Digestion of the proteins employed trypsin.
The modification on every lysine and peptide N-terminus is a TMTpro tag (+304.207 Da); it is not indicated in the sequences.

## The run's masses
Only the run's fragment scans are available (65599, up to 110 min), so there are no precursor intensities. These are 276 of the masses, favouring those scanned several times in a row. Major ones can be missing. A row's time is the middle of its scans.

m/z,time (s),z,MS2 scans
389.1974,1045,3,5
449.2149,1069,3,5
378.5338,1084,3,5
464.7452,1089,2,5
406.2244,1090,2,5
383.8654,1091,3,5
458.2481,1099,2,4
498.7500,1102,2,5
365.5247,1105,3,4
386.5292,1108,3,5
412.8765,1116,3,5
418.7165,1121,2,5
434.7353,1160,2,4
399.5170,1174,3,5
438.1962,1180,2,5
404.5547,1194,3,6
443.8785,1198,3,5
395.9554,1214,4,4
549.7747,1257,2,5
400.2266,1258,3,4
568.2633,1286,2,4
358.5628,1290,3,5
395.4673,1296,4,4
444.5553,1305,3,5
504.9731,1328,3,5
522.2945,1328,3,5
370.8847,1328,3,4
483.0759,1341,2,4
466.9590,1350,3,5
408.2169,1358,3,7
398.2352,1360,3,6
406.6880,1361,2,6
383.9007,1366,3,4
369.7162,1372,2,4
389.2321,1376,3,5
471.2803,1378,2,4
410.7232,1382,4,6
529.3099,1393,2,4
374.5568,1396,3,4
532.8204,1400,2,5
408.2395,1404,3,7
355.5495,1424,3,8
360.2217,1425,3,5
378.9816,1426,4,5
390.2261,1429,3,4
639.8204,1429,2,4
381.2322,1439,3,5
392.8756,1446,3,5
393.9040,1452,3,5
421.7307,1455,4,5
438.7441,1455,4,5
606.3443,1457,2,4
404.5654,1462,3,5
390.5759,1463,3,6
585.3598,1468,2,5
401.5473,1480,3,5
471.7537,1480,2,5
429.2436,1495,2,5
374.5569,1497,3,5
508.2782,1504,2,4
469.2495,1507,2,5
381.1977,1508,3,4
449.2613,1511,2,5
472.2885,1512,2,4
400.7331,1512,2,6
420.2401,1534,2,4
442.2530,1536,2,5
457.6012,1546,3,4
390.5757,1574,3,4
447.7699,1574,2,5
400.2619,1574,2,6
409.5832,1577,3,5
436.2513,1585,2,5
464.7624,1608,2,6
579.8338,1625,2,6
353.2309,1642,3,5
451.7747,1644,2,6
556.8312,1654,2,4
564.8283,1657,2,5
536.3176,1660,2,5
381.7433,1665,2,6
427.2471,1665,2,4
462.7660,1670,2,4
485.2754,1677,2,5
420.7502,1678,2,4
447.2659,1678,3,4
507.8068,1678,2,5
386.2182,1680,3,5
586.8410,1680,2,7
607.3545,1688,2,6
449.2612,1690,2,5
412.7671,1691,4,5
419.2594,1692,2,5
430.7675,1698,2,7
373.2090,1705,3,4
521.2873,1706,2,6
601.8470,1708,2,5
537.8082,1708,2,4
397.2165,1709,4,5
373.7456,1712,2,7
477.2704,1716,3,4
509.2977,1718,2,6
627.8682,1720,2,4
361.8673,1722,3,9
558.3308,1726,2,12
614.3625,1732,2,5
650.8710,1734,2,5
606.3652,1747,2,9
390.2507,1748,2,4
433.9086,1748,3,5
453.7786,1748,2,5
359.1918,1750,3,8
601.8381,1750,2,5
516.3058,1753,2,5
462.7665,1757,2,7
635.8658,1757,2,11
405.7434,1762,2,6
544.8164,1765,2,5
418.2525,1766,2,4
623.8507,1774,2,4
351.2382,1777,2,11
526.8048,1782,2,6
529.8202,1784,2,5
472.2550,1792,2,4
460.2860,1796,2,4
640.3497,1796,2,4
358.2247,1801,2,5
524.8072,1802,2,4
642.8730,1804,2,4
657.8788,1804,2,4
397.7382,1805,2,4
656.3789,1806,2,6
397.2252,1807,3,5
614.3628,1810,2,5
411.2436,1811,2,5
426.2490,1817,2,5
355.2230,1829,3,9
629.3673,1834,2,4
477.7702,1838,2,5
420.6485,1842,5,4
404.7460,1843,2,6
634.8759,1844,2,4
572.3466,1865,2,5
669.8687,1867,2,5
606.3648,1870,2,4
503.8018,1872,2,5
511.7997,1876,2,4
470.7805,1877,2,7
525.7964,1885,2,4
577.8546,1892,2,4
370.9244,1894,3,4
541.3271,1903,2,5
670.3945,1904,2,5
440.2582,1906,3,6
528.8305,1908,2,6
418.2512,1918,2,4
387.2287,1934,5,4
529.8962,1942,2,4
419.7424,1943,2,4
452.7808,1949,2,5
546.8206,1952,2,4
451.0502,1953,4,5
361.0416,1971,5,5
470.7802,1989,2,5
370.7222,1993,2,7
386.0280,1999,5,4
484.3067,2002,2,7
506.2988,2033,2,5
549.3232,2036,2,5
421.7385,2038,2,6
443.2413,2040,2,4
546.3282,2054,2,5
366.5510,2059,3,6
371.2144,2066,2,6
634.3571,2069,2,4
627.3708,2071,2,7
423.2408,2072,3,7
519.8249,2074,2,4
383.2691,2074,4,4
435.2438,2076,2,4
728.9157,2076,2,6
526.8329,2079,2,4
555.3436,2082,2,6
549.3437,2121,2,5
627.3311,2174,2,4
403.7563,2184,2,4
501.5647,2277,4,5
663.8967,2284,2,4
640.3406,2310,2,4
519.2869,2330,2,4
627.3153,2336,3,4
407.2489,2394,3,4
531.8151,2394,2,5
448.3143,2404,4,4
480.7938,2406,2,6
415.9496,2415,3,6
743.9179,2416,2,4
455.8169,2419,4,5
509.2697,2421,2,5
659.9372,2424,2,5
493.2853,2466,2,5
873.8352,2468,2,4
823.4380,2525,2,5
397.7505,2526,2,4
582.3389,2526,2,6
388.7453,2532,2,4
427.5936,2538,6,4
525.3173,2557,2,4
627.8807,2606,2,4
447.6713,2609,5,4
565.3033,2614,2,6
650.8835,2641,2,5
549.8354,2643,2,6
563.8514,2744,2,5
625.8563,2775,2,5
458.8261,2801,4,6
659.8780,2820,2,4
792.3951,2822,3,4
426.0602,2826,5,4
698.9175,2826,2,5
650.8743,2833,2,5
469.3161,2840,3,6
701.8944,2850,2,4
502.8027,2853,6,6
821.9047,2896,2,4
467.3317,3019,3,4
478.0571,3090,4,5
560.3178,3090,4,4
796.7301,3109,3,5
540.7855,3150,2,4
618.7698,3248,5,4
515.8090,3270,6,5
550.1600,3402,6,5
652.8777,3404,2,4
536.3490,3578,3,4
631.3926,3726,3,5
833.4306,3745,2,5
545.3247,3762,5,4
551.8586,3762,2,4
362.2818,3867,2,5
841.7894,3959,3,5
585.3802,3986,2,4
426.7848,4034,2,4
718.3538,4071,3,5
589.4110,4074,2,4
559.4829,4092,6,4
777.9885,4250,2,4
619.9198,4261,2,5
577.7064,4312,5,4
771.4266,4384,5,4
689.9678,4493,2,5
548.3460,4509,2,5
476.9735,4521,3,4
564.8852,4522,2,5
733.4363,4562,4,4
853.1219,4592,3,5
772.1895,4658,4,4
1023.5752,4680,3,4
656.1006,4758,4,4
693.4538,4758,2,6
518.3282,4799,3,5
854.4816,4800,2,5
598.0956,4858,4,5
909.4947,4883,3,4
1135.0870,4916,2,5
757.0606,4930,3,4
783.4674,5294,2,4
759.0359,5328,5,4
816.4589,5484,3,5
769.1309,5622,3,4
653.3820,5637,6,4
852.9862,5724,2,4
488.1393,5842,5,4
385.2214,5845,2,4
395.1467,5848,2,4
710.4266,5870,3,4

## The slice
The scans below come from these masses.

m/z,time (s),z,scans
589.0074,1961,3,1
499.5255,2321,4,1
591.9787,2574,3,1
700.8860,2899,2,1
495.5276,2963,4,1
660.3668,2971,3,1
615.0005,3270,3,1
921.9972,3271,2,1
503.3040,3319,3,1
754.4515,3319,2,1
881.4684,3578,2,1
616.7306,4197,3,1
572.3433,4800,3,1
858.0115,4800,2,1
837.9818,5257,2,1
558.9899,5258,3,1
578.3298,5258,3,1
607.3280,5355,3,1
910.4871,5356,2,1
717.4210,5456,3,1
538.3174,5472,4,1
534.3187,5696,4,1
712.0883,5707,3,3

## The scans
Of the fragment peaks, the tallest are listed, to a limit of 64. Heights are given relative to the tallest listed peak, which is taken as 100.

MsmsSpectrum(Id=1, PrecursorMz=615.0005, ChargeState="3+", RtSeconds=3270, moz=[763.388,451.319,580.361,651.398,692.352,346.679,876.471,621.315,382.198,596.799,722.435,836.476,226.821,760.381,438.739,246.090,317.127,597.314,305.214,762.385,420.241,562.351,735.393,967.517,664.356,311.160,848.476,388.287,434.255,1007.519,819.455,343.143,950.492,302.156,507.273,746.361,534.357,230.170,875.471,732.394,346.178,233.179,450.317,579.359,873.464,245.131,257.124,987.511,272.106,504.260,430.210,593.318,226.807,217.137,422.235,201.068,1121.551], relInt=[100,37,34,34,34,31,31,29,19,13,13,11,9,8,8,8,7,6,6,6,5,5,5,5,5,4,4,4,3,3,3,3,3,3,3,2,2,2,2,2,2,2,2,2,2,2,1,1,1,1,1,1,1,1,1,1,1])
Assignments: 451.32 is y1 | 580.36 is y2 | 651.40 is y3 | 722.44 is y4 | 836.48 is y5 | 967.52 is y6 | 420.24 is b1 | 507.27 is b2 | 621.32 is b3 | 692.35 is b4 | 763.39 is b5 | 876.47 is b6 | 1007.52 is b7 | 1121.55 is b8 | 562.35 is y2-H2O | 819.46 is y5-NH3 | 950.49 is y6-NH3 | 746.36 is b5-NH3 | 593.32 is a3 | 664.36 is a4 | 735.39 is a5 | 848.48 is a6 | 217.14 is IM-CO internal | 245.13 is IM internal | 246.09 is MN internal | 257.12 is NAA internal | 317.13 is MNA internal | 430.21 is AIMN internal | 305.21 is tag ion
Proposed sequence: DSNAAIMNAAEK
Chance of being right: 99%

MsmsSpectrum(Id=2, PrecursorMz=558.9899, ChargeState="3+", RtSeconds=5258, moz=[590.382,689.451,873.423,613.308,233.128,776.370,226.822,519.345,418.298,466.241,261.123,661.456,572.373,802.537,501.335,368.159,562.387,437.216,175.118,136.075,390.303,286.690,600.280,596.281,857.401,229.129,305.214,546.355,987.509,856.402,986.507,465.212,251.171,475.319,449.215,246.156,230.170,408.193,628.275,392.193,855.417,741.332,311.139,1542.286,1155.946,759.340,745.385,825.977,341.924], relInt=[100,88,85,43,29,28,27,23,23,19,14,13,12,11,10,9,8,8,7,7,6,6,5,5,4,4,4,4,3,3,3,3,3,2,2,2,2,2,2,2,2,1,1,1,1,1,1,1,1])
Assignments: 175.12 is y1 | 246.16 is y2 | 466.24 is y4 | 613.31 is y5 | 776.37 is y6 | 873.42 is y7 | 437.22 is y7++ | 986.51 is y8 | 418.30 is b1 | 519.35 is b2 | 590.38 is b3 | 689.45 is b4 | 802.54 is b5 | 229.13 is y2-NH3 | 392.19 is y3-NH3 | 449.22 is y4-NH3 | 596.28 is y5-NH3 | 759.34 is y6-NH3 | 856.40 is y7-NH3 | 501.34 is b2-H2O | 572.37 is b3-H2O | 390.30 is a1 | 562.39 is a3 | 661.46 is a4 | 233.13 is PY-CO internal | 261.12 is PY internal | 311.14 is YF internal | 368.16 is YFG internal | 408.19 is PYF internal | 465.21 is PYFG internal | 628.28 is PYFGY internal | 136.08 is immonium Y | 305.21 is tag ion | 987.51 is y8 iso1
Proposed sequence: ITAVIPYFGYAR
Chance of being right: 99%

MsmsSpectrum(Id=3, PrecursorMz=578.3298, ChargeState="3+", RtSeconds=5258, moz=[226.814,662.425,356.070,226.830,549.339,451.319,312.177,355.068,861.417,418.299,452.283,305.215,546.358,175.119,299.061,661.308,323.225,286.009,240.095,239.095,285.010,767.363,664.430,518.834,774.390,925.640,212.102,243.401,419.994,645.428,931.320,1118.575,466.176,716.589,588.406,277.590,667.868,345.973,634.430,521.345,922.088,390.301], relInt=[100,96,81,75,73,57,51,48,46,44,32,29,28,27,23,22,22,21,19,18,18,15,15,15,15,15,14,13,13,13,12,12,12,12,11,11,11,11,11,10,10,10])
Assignments: 175.12 is y1 | 312.18 is y2 | 661.31 is y5 | 774.39 is y6 | 861.42 is y7 | 418.30 is b1 | 549.34 is b2 | 662.43 is b3 | 390.30 is a1 | 521.35 is a2 | 634.43 is a3 | 305.22 is tag ion
Proposed sequence: LMLPISLSFDHR
Chance of being right: 99%

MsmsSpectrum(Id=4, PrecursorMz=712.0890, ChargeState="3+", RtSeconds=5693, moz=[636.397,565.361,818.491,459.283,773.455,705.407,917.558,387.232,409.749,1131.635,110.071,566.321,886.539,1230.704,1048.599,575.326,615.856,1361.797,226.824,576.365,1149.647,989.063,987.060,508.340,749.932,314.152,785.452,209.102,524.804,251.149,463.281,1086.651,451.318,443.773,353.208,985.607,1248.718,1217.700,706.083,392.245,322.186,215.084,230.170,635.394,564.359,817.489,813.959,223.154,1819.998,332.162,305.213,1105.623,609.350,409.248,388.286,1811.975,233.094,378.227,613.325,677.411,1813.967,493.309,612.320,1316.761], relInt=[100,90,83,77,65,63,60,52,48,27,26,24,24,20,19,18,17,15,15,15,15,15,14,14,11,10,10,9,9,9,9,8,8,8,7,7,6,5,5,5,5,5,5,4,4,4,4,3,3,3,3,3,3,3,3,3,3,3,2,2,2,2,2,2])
Assignments: 451.32 is y1 | 508.34 is y2 | 565.36 is y3 | 636.40 is y4 | 773.46 is y5 | 387.23 is y5++ | 886.54 is y6 | 443.77 is y6++ | 985.61 is y7 | 493.31 is y7++ | 1086.65 is y8 | 1217.70 is y9 | 609.35 is y9++ | 1316.76 is y10 | 392.25 is b1 | 463.28 is b2 | 576.37 is b3 | 705.41 is b4 | 818.49 is b5 | 917.56 is b6 | 1048.60 is b7 | 1149.65 is b8 | 1248.72 is b9 | 1361.80 is b10 | 749.93 is b11++ | 785.45 is b12++ | 813.96 is b13++ | 1131.64 is b8-H2O | 1230.70 is b9-H2O | 677.41 is a4 | 706.08 is p-H2O+++ | 209.10 is HA internal | 215.08 is MT-H2O internal | 223.15 is LH-CO internal | 233.09 is MT internal | 251.15 is LH internal | 314.15 is VMT-H2O internal | 322.19 is LHA internal | 332.16 is VMT internal | 110.07 is immonium H | 305.21 is tag ion
Proposed sequence: SALELVMTVLHAGGK
Chance of being right: 50%
Other possibilities: SALEIVMTVLHAGGK 50%

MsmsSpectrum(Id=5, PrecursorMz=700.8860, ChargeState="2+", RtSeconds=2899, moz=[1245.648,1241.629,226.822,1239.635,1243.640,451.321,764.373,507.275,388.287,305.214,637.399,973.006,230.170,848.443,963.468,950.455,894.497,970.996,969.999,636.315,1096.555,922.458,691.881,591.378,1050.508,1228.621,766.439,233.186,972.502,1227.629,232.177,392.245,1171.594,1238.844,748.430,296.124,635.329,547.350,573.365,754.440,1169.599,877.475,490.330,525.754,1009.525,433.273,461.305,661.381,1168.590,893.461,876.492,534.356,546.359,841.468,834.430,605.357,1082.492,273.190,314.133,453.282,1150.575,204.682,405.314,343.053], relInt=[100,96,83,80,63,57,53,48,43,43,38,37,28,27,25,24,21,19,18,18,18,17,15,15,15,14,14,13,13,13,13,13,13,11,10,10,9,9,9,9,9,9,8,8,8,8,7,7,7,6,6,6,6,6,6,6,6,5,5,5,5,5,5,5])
Assignments: 451.32 is y1 | 766.44 is y4 | 894.50 is y5 | 1009.53 is y6 | 392.25 is b1 | 507.28 is b2 | 635.33 is b3 | 950.46 is b6 | 748.43 is y4-H2O | 876.49 is y5-H2O | 877.48 is y5-NH3 | 922.46 is a6 | 691.88 is p-H2O++ | 305.21 is tag ion
Proposed sequence: SDQFD[-18.0106]AK
Chance of being right: 85%

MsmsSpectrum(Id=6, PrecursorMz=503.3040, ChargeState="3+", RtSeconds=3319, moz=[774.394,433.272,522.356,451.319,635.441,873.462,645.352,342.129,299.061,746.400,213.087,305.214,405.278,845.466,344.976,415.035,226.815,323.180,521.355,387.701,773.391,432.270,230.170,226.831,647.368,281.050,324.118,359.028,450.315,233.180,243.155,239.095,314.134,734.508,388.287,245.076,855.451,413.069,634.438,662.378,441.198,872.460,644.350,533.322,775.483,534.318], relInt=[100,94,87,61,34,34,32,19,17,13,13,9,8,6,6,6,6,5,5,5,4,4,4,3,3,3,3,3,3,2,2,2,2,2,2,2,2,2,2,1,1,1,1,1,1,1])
Assignments: 451.32 is y1 | 522.36 is y2 | 635.44 is y3 | 734.51 is y4 | 433.27 is b1 | 645.35 is b3 | 774.39 is b4 | 873.46 is b5 | 855.45 is b5-H2O | 405.28 is a1 | 746.40 is a4 | 845.47 is a5 | 213.09 is PD internal | 245.08 is DE internal | 324.12 is PDE-H2O internal | 342.13 is PDE internal | 441.20 is PDEV internal | 305.21 is tag ion
Proposed sequence: QPDEVLAK
Chance of being right: 99%

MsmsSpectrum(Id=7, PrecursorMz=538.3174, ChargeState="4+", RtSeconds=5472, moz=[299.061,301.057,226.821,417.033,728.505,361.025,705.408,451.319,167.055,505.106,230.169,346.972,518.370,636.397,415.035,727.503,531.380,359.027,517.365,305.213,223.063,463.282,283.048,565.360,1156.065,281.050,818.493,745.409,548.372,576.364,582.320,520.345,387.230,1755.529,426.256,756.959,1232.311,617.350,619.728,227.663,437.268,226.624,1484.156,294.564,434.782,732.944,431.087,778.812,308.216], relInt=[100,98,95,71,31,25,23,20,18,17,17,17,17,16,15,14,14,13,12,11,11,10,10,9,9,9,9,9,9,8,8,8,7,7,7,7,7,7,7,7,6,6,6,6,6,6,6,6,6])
Assignments: 451.32 is y1 | 565.36 is y3 | 636.40 is y4 | 387.23 is y5++ | 617.35 is y9++ | 463.28 is b2 | 576.36 is b3 | 705.41 is b4 | 818.49 is b5 | 548.37 is a3 | 305.21 is tag ion
Proposed sequence: SALELVM[+15.9949]TVLHAGGK
Chance of being right: 45%
Other possibilities: SALEIVM[+15.9949]TVLHAGGK 45%

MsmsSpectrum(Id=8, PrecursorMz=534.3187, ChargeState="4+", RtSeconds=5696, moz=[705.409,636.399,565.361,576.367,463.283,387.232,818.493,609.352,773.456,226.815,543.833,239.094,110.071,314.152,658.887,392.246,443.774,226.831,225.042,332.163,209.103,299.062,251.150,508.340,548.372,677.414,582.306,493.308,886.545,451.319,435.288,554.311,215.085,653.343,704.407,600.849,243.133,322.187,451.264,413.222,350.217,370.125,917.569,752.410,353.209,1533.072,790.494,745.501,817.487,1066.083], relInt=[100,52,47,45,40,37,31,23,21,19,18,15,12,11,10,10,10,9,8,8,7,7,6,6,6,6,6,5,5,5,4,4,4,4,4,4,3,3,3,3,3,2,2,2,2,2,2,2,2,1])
Assignments: 451.32 is y1 | 508.34 is y2 | 565.36 is y3 | 636.40 is y4 | 773.46 is y5 | 387.23 is y5++ | 886.55 is y6 | 443.77 is y6++ | 493.31 is y7++ | 543.83 is y8++ | 609.35 is y9++ | 658.89 is y10++ | 392.25 is b1 | 463.28 is b2 | 576.37 is b3 | 705.41 is b4 | 818.49 is b5 | 917.57 is b6 | 435.29 is a2 | 548.37 is a3 | 677.41 is a4 | 790.49 is a5 | 209.10 is HA internal | 243.13 is LE internal | 251.15 is LH internal | 314.15 is VMT-H2O internal | 322.19 is LHA internal | 332.16 is VMT internal | 350.22 is VLH internal | 451.26 is TVLH internal | 110.07 is immonium H
Proposed sequence: SALELVMTVLHAGGK
Chance of being right: 50%
Other possibilities: SALEIVMTVLHAGGK 50%

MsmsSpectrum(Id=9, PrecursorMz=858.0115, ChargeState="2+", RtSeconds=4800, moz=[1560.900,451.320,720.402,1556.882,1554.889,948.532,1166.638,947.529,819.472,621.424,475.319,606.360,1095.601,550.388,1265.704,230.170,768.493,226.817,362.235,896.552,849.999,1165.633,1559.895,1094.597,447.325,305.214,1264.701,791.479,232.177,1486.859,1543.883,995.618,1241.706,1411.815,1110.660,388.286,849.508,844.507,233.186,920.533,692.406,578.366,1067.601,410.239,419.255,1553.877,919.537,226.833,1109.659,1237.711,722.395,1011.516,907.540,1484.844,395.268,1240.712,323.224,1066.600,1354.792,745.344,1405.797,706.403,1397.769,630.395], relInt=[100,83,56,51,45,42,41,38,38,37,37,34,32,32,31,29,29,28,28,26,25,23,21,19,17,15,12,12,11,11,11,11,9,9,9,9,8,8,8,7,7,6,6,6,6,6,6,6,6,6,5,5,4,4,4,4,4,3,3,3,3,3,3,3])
Assignments: 451.32 is y1 | 550.39 is y2 | 621.42 is y3 | 768.49 is y4 | 896.55 is y5 | 995.62 is y6 | 1109.66 is y7 | 1240.71 is y8 | 362.24 is b1 | 475.32 is b2 | 606.36 is b3 | 720.40 is b4 | 819.47 is b5 | 947.53 is b6 | 1094.60 is b7 | 1165.63 is b8 | 1264.70 is b9 | 447.33 is a2 | 578.37 is a3 | 692.41 is a4 | 791.48 is a5 | 919.54 is a6 | 1066.60 is a7 | 305.21 is tag ion | 920.53 is a6 iso1 | 948.53 is b6 iso1
Proposed sequence: GLMNVQFAVK
Chance of being right: 99%

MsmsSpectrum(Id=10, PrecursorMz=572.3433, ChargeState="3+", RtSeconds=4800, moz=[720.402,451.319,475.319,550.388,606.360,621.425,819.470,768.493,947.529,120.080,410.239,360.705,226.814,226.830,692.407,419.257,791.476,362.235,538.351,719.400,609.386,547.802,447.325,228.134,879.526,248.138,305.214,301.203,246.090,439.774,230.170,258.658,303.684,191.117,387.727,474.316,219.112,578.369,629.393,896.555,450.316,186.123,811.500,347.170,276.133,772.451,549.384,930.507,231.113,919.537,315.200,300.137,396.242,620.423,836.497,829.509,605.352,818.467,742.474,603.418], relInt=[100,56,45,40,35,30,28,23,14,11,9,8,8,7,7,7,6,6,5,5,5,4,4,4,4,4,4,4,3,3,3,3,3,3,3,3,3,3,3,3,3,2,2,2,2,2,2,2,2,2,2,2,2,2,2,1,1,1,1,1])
Same neutral mass as scan 9, at another charge and at about the same time. Shared peaks include that scan's b4, b5, b6, y1, y2, y3, y4 and y5.
Assignments: 451.32 is y1 | 550.39 is y2 | 621.43 is y3 | 768.49 is y4 | 896.56 is y5 | 362.24 is b1 | 475.32 is b2 | 606.36 is b3 | 720.40 is b4 | 819.47 is b5 | 947.53 is b6 | 603.42 is y3-H2O | 879.53 is y5-NH3 | 930.51 is b6-NH3 | 447.33 is a2 | 578.37 is a3 | 692.41 is a4 | 791.48 is a5 | 919.54 is a6 | 191.12 is FA-CO internal | 219.11 is FA internal | 228.13 is VQ internal | 246.09 is MN internal | 248.14 is QF-CO internal | 276.13 is QF internal | 347.17 is QFA internal | 120.08 is immonium F | 305.21 is tag ion
Proposed sequence: GLMNVQFAVK
Chance of being right: 99%

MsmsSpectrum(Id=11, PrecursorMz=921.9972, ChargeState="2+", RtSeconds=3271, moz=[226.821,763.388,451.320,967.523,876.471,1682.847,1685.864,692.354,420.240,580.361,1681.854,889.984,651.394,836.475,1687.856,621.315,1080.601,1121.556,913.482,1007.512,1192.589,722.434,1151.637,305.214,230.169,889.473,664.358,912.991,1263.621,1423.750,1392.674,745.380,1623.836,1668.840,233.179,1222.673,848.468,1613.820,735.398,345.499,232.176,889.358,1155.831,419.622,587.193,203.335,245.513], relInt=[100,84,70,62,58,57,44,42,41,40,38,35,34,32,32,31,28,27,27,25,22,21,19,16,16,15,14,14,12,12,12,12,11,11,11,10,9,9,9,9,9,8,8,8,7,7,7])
The same neutral mass as scan 1, in a different charge state and at about the same time. The peaks in common include that scan's b7, b8, y1, y2, y3, y4, y5 and y6.
Assignments: 451.32 is y1 | 580.36 is y2 | 651.39 is y3 | 722.43 is y4 | 836.48 is y5 | 967.52 is y6 | 1080.60 is y7 | 1151.64 is y8 | 1222.67 is y9 | 1423.75 is y11 | 420.24 is b1 | 621.32 is b3 | 692.35 is b4 | 763.39 is b5 | 876.47 is b6 | 1007.51 is b7 | 1121.56 is b8 | 1192.59 is b9 | 1263.62 is b10 | 1392.67 is b11 | 745.38 is b5-H2O | 664.36 is a4 | 735.40 is a5 | 912.99 is p-H2O++ | 913.48 is p-NH3++ | 305.21 is tag ion
Proposed sequence: DSNAAIMNAAEK
Chance of being right: 99%

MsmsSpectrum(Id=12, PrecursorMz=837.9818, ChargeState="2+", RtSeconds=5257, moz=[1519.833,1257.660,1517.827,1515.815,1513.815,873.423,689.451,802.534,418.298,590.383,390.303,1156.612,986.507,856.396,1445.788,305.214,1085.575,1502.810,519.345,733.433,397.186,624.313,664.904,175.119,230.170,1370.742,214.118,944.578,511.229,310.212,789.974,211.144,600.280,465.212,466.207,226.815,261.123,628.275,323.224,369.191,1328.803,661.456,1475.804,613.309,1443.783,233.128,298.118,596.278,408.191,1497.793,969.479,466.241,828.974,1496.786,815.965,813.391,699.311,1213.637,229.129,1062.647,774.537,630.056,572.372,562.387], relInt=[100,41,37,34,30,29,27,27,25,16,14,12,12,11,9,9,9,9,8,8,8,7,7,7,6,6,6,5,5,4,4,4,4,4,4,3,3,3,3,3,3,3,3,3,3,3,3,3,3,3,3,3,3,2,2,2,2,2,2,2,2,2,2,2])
Same neutral mass as scan 2, in a different charge state and at about the same time. Recurring here: scan 2's b3, b4, b5, y1, y4, y5, y7 and y8.
Assignments: 175.12 is y1 | 466.24 is y4 | 613.31 is y5 | 873.42 is y7 | 986.51 is y8 | 1085.58 is y9 | 1156.61 is y10 | 1257.66 is y11 | 418.30 is b1 | 519.35 is b2 | 590.38 is b3 | 689.45 is b4 | 802.53 is b5 | 1062.65 is b7 | 229.13 is y2-NH3 | 596.28 is y5-NH3 | 856.40 is y7-NH3 | 969.48 is y8-NH3 | 572.37 is b3-H2O | 390.30 is a1 | 562.39 is a3 | 661.46 is a4 | 774.54 is a5 | 828.97 is p-H2O++ | 211.14 is IP internal | 233.13 is PY-CO internal | 261.12 is PY internal | 310.21 is VIP internal | 408.19 is PYF internal | 465.21 is PYFG internal | 628.28 is PYFGY internal | 699.31 is PYFGYA internal | 305.21 is tag ion
Proposed sequence: ITAVIPYFGYAR
Chance of being right: 99%

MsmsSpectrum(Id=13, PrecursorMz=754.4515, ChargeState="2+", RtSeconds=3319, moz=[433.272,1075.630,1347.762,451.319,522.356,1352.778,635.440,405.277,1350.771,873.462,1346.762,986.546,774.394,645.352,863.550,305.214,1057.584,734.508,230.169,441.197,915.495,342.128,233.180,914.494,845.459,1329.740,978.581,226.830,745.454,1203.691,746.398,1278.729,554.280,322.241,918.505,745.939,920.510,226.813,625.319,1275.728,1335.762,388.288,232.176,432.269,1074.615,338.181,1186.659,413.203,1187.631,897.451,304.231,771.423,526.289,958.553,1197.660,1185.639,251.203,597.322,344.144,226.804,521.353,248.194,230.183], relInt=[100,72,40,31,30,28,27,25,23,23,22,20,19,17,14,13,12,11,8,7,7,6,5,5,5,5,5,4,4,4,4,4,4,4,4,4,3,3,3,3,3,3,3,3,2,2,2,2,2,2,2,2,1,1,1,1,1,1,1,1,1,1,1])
Same neutral mass as scan 6, at another charge and at about the same time. The peaks in common include that scan's b1, b3, b4, b5, y1, y2, y3 and y4.
Assignments: 451.32 is y1 | 522.36 is y2 | 635.44 is y3 | 734.51 is y4 | 863.55 is y5 | 978.58 is y6 | 1075.63 is y7 | 433.27 is b1 | 645.35 is b3 | 774.39 is b4 | 873.46 is b5 | 986.55 is b6 | 1057.58 is b7 | 405.28 is a1 | 746.40 is a4 | 958.55 is a6 | 745.94 is p-NH3++ | 342.13 is PDE internal | 344.14 is DEV internal | 441.20 is PDEV internal | 554.28 is PDEVL internal | 625.32 is PDEVLA internal | 305.21 is tag ion
Proposed sequence: QPDEVLAK
Chance of being right: 99%

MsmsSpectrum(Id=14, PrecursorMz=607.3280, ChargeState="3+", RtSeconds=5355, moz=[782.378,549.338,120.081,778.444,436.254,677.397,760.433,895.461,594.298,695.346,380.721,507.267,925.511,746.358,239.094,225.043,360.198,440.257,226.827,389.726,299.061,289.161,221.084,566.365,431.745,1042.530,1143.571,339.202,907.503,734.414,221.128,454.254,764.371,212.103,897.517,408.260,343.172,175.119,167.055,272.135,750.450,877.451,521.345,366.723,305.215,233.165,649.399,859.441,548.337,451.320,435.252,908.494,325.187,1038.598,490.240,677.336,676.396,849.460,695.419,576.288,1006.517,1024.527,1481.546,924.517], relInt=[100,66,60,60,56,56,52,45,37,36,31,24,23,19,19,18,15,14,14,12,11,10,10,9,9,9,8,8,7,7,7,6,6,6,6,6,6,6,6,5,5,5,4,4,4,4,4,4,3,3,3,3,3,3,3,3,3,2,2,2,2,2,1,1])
Assignments: 175.12 is y1 | 289.16 is y3 | 360.20 is y4 | 507.27 is y5 | 594.30 is y6 | 695.35 is y7 | 782.38 is y8 | 895.46 is y9 | 1042.53 is y10 | 1143.57 is y11 | 436.25 is b1 | 549.34 is b2 | 677.40 is b3 | 778.44 is b4 | 925.51 is b5 | 1038.60 is b6 | 272.14 is y3-NH3 | 343.17 is y4-NH3 | 490.24 is y5-NH3 | 576.29 is y6-H2O | 677.34 is y7-H2O | 764.37 is y8-H2O | 877.45 is y9-H2O | 1024.53 is y10-H2O | 760.43 is b4-H2O | 907.50 is b5-H2O | 908.49 is b5-NH3 | 408.26 is a1 | 521.35 is a2 | 649.40 is a3 | 750.45 is a4 | 897.52 is a5 | 120.08 is immonium F | 305.22 is tag ion
Proposed sequence: MLQTFLSTSFAGGR
Chance of being right: 65%
Other possibilities: MIQTFLSTSFAGGR 30%

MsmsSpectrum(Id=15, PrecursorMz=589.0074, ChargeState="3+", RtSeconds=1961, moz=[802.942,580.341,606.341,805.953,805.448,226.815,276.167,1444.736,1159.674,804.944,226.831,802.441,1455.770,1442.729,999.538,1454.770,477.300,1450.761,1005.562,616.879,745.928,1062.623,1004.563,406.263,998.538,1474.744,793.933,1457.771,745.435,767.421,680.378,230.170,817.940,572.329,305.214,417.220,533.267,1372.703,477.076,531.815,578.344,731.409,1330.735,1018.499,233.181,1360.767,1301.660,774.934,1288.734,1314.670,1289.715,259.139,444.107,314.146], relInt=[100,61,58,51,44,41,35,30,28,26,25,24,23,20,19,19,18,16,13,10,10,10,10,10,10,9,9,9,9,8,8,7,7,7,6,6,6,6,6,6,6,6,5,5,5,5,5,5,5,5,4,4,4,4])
Assignments: 276.17 is y2 | 533.27 is y4 | 1062.62 is y6 | 531.82 is y6++ | 1159.67 is y7 | 580.34 is y7++ | 680.38 is y9++ | 406.26 is b1 | 477.30 is b2 | 606.34 is b3 | 616.88 is b6++ | 745.44 is b8++ | 259.14 is y2-NH3 | 578.34 is a3 | 305.21 is tag ion
Proposed sequence: TAEPPKQETR
Chance of being right: 99%

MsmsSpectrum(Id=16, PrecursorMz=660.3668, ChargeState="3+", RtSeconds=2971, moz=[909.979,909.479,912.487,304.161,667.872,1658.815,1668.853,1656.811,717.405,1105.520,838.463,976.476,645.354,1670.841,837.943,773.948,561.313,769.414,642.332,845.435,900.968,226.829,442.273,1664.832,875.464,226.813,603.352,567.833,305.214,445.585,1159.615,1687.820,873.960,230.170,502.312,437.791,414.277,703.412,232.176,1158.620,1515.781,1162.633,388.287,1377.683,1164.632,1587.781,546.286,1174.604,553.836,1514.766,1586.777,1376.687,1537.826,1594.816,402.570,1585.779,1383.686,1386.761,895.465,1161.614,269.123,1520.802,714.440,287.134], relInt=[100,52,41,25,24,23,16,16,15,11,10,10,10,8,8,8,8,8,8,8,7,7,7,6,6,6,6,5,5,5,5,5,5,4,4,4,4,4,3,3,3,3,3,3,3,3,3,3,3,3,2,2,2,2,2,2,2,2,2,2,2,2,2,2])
Assignments: 304.16 is y2 | 546.29 is y4 | 645.35 is y5 | 845.44 is y7 | 976.48 is y8 | 1105.52 is y9 | 1537.83 is y10 | 769.41 is y10++ | 442.27 is b1 | 437.79 is b2++ | 502.31 is b3++ | 567.83 is b4++ | 603.35 is b5++ | 667.87 is b6++ | 717.41 is b7++ | 773.95 is b8++ | 838.46 is b9++ | 287.13 is y2-NH3 | 1520.80 is y10-NH3 | 414.28 is a1 | 305.21 is tag ion
Proposed sequence: HKEMAEVLEER
Chance of being right: 99%

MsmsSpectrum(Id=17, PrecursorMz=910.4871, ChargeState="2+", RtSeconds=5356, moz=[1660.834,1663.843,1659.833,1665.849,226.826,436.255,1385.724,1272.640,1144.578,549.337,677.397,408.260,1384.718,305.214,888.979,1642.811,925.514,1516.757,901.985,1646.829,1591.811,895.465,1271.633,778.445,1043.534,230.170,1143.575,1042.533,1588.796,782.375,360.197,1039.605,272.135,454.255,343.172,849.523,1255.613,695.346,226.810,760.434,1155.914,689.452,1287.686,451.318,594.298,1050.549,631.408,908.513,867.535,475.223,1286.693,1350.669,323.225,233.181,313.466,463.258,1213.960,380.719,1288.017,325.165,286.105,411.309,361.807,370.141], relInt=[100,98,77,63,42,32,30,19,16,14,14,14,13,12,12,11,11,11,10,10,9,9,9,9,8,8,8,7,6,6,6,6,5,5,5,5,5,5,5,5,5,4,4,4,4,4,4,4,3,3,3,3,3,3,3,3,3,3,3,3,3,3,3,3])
Assignments: 360.20 is y4 | 594.30 is y6 | 695.35 is y7 | 782.38 is y8 | 895.47 is y9 | 1042.53 is y10 | 1143.58 is y11 | 1271.63 is y12 | 1384.72 is y13 | 436.26 is b1 | 549.34 is b2 | 677.40 is b3 | 778.45 is b4 | 925.51 is b5 | 272.14 is y3-NH3 | 343.17 is y4-NH3 | 760.43 is b4-H2O | 408.26 is a1 | 305.21 is tag ion | 1043.53 is y10 iso1
Proposed sequence: MLQTFLSTSFAGGR
Chance of being right: 65%
Other possibilities: MIQTFLSTSFAGGR 30%

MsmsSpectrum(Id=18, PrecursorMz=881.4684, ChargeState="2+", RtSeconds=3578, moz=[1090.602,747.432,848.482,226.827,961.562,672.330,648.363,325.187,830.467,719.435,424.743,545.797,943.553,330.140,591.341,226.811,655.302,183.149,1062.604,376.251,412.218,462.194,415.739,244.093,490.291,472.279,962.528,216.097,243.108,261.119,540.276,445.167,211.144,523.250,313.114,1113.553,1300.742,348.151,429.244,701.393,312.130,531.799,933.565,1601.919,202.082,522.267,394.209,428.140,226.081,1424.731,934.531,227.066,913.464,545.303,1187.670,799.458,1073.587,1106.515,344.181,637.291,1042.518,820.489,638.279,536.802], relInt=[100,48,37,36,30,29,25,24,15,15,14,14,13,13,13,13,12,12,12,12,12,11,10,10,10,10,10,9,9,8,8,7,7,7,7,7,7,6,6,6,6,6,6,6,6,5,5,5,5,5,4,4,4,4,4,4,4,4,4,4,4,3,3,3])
Assignments: 261.12 is y2 | 348.15 is y3 | 462.19 is y4 | 672.33 is y6 | 376.25 is b1 | 490.29 is b2 | 591.34 is b3 | 648.36 is b4 | 747.43 is b5 | 848.48 is b6 | 961.56 is b7 | 1090.60 is b8 | 1300.74 is b10 | 243.11 is y2-H2O | 244.09 is y2-NH3 | 330.14 is y3-H2O | 445.17 is y4-NH3 | 655.30 is y6-NH3 | 472.28 is b2-H2O | 830.47 is b6-H2O | 943.55 is b7-H2O | 1073.59 is b8-NH3 | 719.44 is a5 | 820.49 is a6 | 933.57 is a7 | 1062.60 is a8 | 183.15 is PI-CO internal | 202.08 is NS internal | 211.14 is PI internal | 216.10 is NT internal | 325.19 is PIN internal | 344.18 is TLE internal | 412.22 is PINS internal | 540.28 is PINSQ internal
Proposed sequence: ANTGVTLEPINSQN
Chance of being right: 99%

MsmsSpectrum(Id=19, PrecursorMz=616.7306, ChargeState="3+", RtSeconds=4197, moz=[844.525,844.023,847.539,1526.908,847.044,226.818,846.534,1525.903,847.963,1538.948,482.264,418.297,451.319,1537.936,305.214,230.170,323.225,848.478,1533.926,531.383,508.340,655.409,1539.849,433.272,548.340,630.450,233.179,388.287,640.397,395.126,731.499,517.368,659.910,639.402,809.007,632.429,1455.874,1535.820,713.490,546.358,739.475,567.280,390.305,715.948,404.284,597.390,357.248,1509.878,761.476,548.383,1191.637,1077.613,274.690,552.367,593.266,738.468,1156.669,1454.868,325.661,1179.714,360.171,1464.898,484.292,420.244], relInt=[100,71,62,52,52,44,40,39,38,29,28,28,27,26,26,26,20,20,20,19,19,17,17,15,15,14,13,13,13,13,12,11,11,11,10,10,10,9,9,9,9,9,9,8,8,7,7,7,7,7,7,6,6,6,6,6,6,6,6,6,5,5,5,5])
Assignments: 451.32 is y1 | 508.34 is y2 | 655.41 is y3 | 715.95 is y7++ | 418.30 is b1 | 531.38 is b2 | 632.43 is b3 | 761.48 is b4 | 597.39 is b5++ | 390.31 is a1 | 305.21 is tag ion
Proposed sequence: LITEKFGK
Chance of being right: 90%

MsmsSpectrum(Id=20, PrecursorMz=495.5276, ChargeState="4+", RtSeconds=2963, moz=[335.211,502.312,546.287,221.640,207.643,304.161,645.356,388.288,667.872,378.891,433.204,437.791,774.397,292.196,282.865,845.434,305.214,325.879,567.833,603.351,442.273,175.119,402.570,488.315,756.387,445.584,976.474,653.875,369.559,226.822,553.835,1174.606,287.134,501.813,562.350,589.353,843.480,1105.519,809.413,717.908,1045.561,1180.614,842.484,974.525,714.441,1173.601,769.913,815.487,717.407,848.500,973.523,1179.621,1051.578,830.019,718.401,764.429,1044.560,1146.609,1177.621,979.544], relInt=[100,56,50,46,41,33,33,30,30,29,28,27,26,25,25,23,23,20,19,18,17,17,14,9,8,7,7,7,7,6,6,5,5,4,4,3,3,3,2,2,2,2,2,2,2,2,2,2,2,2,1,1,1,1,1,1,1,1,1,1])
Same neutral mass as scan 16, at another charge and at about the same time. Shared peaks include scan 16's b6++, b7++, y2, y4, y5, y7, y8 and y9.
Assignments: 175.12 is y1 | 304.16 is y2 | 433.20 is y3 | 546.29 is y4 | 645.36 is y5 | 774.40 is y6 | 845.43 is y7 | 976.47 is y8 | 1105.52 is y9 | 442.27 is b1 | 221.64 is b1++ | 437.79 is b2++ | 292.20 is b2+++ | 502.31 is b3++ | 335.21 is b3+++ | 567.83 is b4++ | 378.89 is b4+++ | 603.35 is b5++ | 402.57 is b5+++ | 667.87 is b6++ | 445.58 is b6+++ | 717.41 is b7++ | 287.13 is y2-NH3 | 756.39 is y6-H2O | 562.35 is KE internal | 764.43 is KEMA internal | 305.21 is tag ion | 717.91 is b7++ iso1
Proposed sequence: HKEMAEVLEER
Chance of being right: 99%

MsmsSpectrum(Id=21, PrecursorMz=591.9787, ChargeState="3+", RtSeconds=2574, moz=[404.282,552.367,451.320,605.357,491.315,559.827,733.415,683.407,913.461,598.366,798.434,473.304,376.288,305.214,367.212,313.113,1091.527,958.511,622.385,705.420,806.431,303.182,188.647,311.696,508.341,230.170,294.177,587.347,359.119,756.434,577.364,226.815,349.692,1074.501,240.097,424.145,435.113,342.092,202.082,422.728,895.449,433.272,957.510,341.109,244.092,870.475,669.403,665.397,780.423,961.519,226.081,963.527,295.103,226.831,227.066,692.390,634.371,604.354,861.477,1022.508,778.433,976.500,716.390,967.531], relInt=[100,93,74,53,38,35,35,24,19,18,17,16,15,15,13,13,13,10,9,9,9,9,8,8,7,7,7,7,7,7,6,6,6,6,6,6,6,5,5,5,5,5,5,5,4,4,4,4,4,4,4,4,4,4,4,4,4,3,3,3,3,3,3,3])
Assignments: 451.32 is y1 | 552.37 is y2 | 683.41 is y3 | 798.43 is y4 | 913.46 is y5 | 404.28 is b1 | 491.32 is b2 | 605.36 is b3 | 733.42 is b4 | 861.48 is b5 | 976.50 is b6 | 1091.53 is b7 | 665.40 is y3-H2O | 780.42 is y4-H2O | 895.45 is y5-H2O | 473.30 is b2-H2O | 587.35 is b3-H2O | 716.39 is b4-NH3 | 1074.50 is b7-NH3 | 376.29 is a1 | 577.36 is a3 | 705.42 is a4 | 202.08 is SN internal | 244.09 is QD internal | 359.12 is QDD internal | 305.21 is tag ion
Proposed sequence: VSNQQDDMTK
Chance of being right: 99%

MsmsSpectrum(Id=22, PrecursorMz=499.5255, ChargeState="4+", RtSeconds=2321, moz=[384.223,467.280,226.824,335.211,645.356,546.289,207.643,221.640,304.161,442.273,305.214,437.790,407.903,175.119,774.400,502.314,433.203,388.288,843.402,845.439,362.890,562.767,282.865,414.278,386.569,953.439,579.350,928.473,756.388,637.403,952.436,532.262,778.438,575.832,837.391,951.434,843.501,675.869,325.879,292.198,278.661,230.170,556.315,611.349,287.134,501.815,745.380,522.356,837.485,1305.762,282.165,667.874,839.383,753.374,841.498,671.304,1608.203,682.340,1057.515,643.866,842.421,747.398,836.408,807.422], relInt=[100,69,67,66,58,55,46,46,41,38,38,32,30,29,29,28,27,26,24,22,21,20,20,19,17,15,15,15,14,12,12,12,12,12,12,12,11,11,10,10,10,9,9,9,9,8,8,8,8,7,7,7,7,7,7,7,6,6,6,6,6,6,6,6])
Relative to scan 20, the neutral mass is about 15.99 Da heavier. Recurring here: that scan's b3+++, y1, y2, y3, y4, y5, y6 and y7. Moved by the same mass, divided by the ion's charge: scan 20's b4++ to 575.83, b4+++ to 384.22, b5++ to 611.35, b5+++ to 407.90, b6++ to 675.87.
Assignments: 175.12 is y1 | 304.16 is y2 | 433.20 is y3 | 546.29 is y4 | 645.36 is y5 | 774.40 is y6 | 845.44 is y7 | 442.27 is b1 | 221.64 is b1++ | 437.79 is b2++ | 292.20 is b2+++ | 502.31 is b3++ | 335.21 is b3+++ | 575.83 is b4++ | 384.22 is b4+++ | 611.35 is b5++ | 407.90 is b5+++ | 675.87 is b6++ | 287.13 is y2-NH3 | 756.39 is y6-H2O | 928.47 is y8-CH4SO | 1057.52 is y9-CH4SO | 414.28 is a1 | 305.21 is tag ion
Proposed sequence: HKEM[+15.9949]AEVLEER
Chance of being right: 99%

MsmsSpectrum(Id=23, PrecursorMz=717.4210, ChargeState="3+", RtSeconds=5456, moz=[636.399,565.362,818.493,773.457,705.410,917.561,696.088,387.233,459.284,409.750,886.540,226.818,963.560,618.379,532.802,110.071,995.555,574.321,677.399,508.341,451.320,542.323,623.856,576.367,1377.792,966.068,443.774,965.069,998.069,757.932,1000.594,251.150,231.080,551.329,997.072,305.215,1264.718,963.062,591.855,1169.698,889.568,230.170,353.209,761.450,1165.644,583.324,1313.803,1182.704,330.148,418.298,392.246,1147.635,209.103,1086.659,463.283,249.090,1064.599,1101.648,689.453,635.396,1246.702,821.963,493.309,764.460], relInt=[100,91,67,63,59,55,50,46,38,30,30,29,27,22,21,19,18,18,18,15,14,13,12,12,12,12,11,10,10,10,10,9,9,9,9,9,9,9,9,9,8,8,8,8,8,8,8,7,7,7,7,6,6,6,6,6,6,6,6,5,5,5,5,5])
Assignments: 451.32 is y1 | 508.34 is y2 | 565.36 is y3 | 636.40 is y4 | 773.46 is y5 | 387.23 is y5++ | 886.54 is y6 | 443.77 is y6++ | 493.31 is y7++ | 1086.66 is y8 | 392.25 is b1 | 463.28 is b2 | 576.37 is b3 | 705.41 is b4 | 818.49 is b5 | 917.56 is b6 | 1064.60 is b7 | 1165.64 is b8 | 1264.72 is b9 | 1377.79 is b10 | 757.93 is b11++ | 821.96 is b13++ | 1169.70 is y9-CH4SO | 1000.59 is b7-CH4SO | 1101.65 is b8-CH4SO | 1147.64 is b8-H2O | 1246.70 is b9-H2O | 1313.80 is b10-CH4SO | 889.57 is a6 | 696.09 is p-CH4SO+++ | 209.10 is HA internal | 231.08 is M[+15.9949]T-H2O internal | 249.09 is M[+15.9949]T internal | 251.15 is LH internal | 110.07 is immonium H | 305.22 is tag ion
Proposed sequence: SALELVM[+15.9949]TVLHAGGK
Chance of being right: 50%
Other possibilities: SALEIVM[+15.9949]TVLHAGGK 50%

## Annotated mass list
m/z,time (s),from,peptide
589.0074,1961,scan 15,TAEPPKQETR
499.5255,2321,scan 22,HKEM[+15.9949]AEVLEER
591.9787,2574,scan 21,VSNQQDDMTK
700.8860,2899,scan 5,SDQFD[-18.0106]AK
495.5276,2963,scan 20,HKEMAEVLEER
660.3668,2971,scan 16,HKEMAEVLEER
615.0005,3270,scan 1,DSNAAIMNAAEK
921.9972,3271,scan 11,DSNAAIMNAAEK
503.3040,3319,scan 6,QPDEVLAK
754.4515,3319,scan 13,QPDEVLAK
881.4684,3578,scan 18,ANTGVTLEPINSQN
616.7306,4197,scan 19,LITEKFGK
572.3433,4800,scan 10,GLMNVQFAVK
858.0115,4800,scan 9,GLMNVQFAVK
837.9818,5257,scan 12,ITAVIPYFGYAR
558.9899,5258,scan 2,ITAVIPYFGYAR
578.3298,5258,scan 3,LMLPISLSFDHR
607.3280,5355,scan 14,MLQTFLSTSFAGGR (I or L uncertain)
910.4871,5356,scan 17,MLQTFLSTSFAGGR (I or L uncertain)
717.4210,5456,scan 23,SALELVM[+15.9949]TVLHAGGK (I or L uncertain)
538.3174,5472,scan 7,SALELVM[+15.9949]TVLHAGGK (I or L uncertain)
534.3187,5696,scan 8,SALELVMTVLHAGGK (I or L uncertain)
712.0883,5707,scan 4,SALELVMTVLHAGGK (I or L uncertain)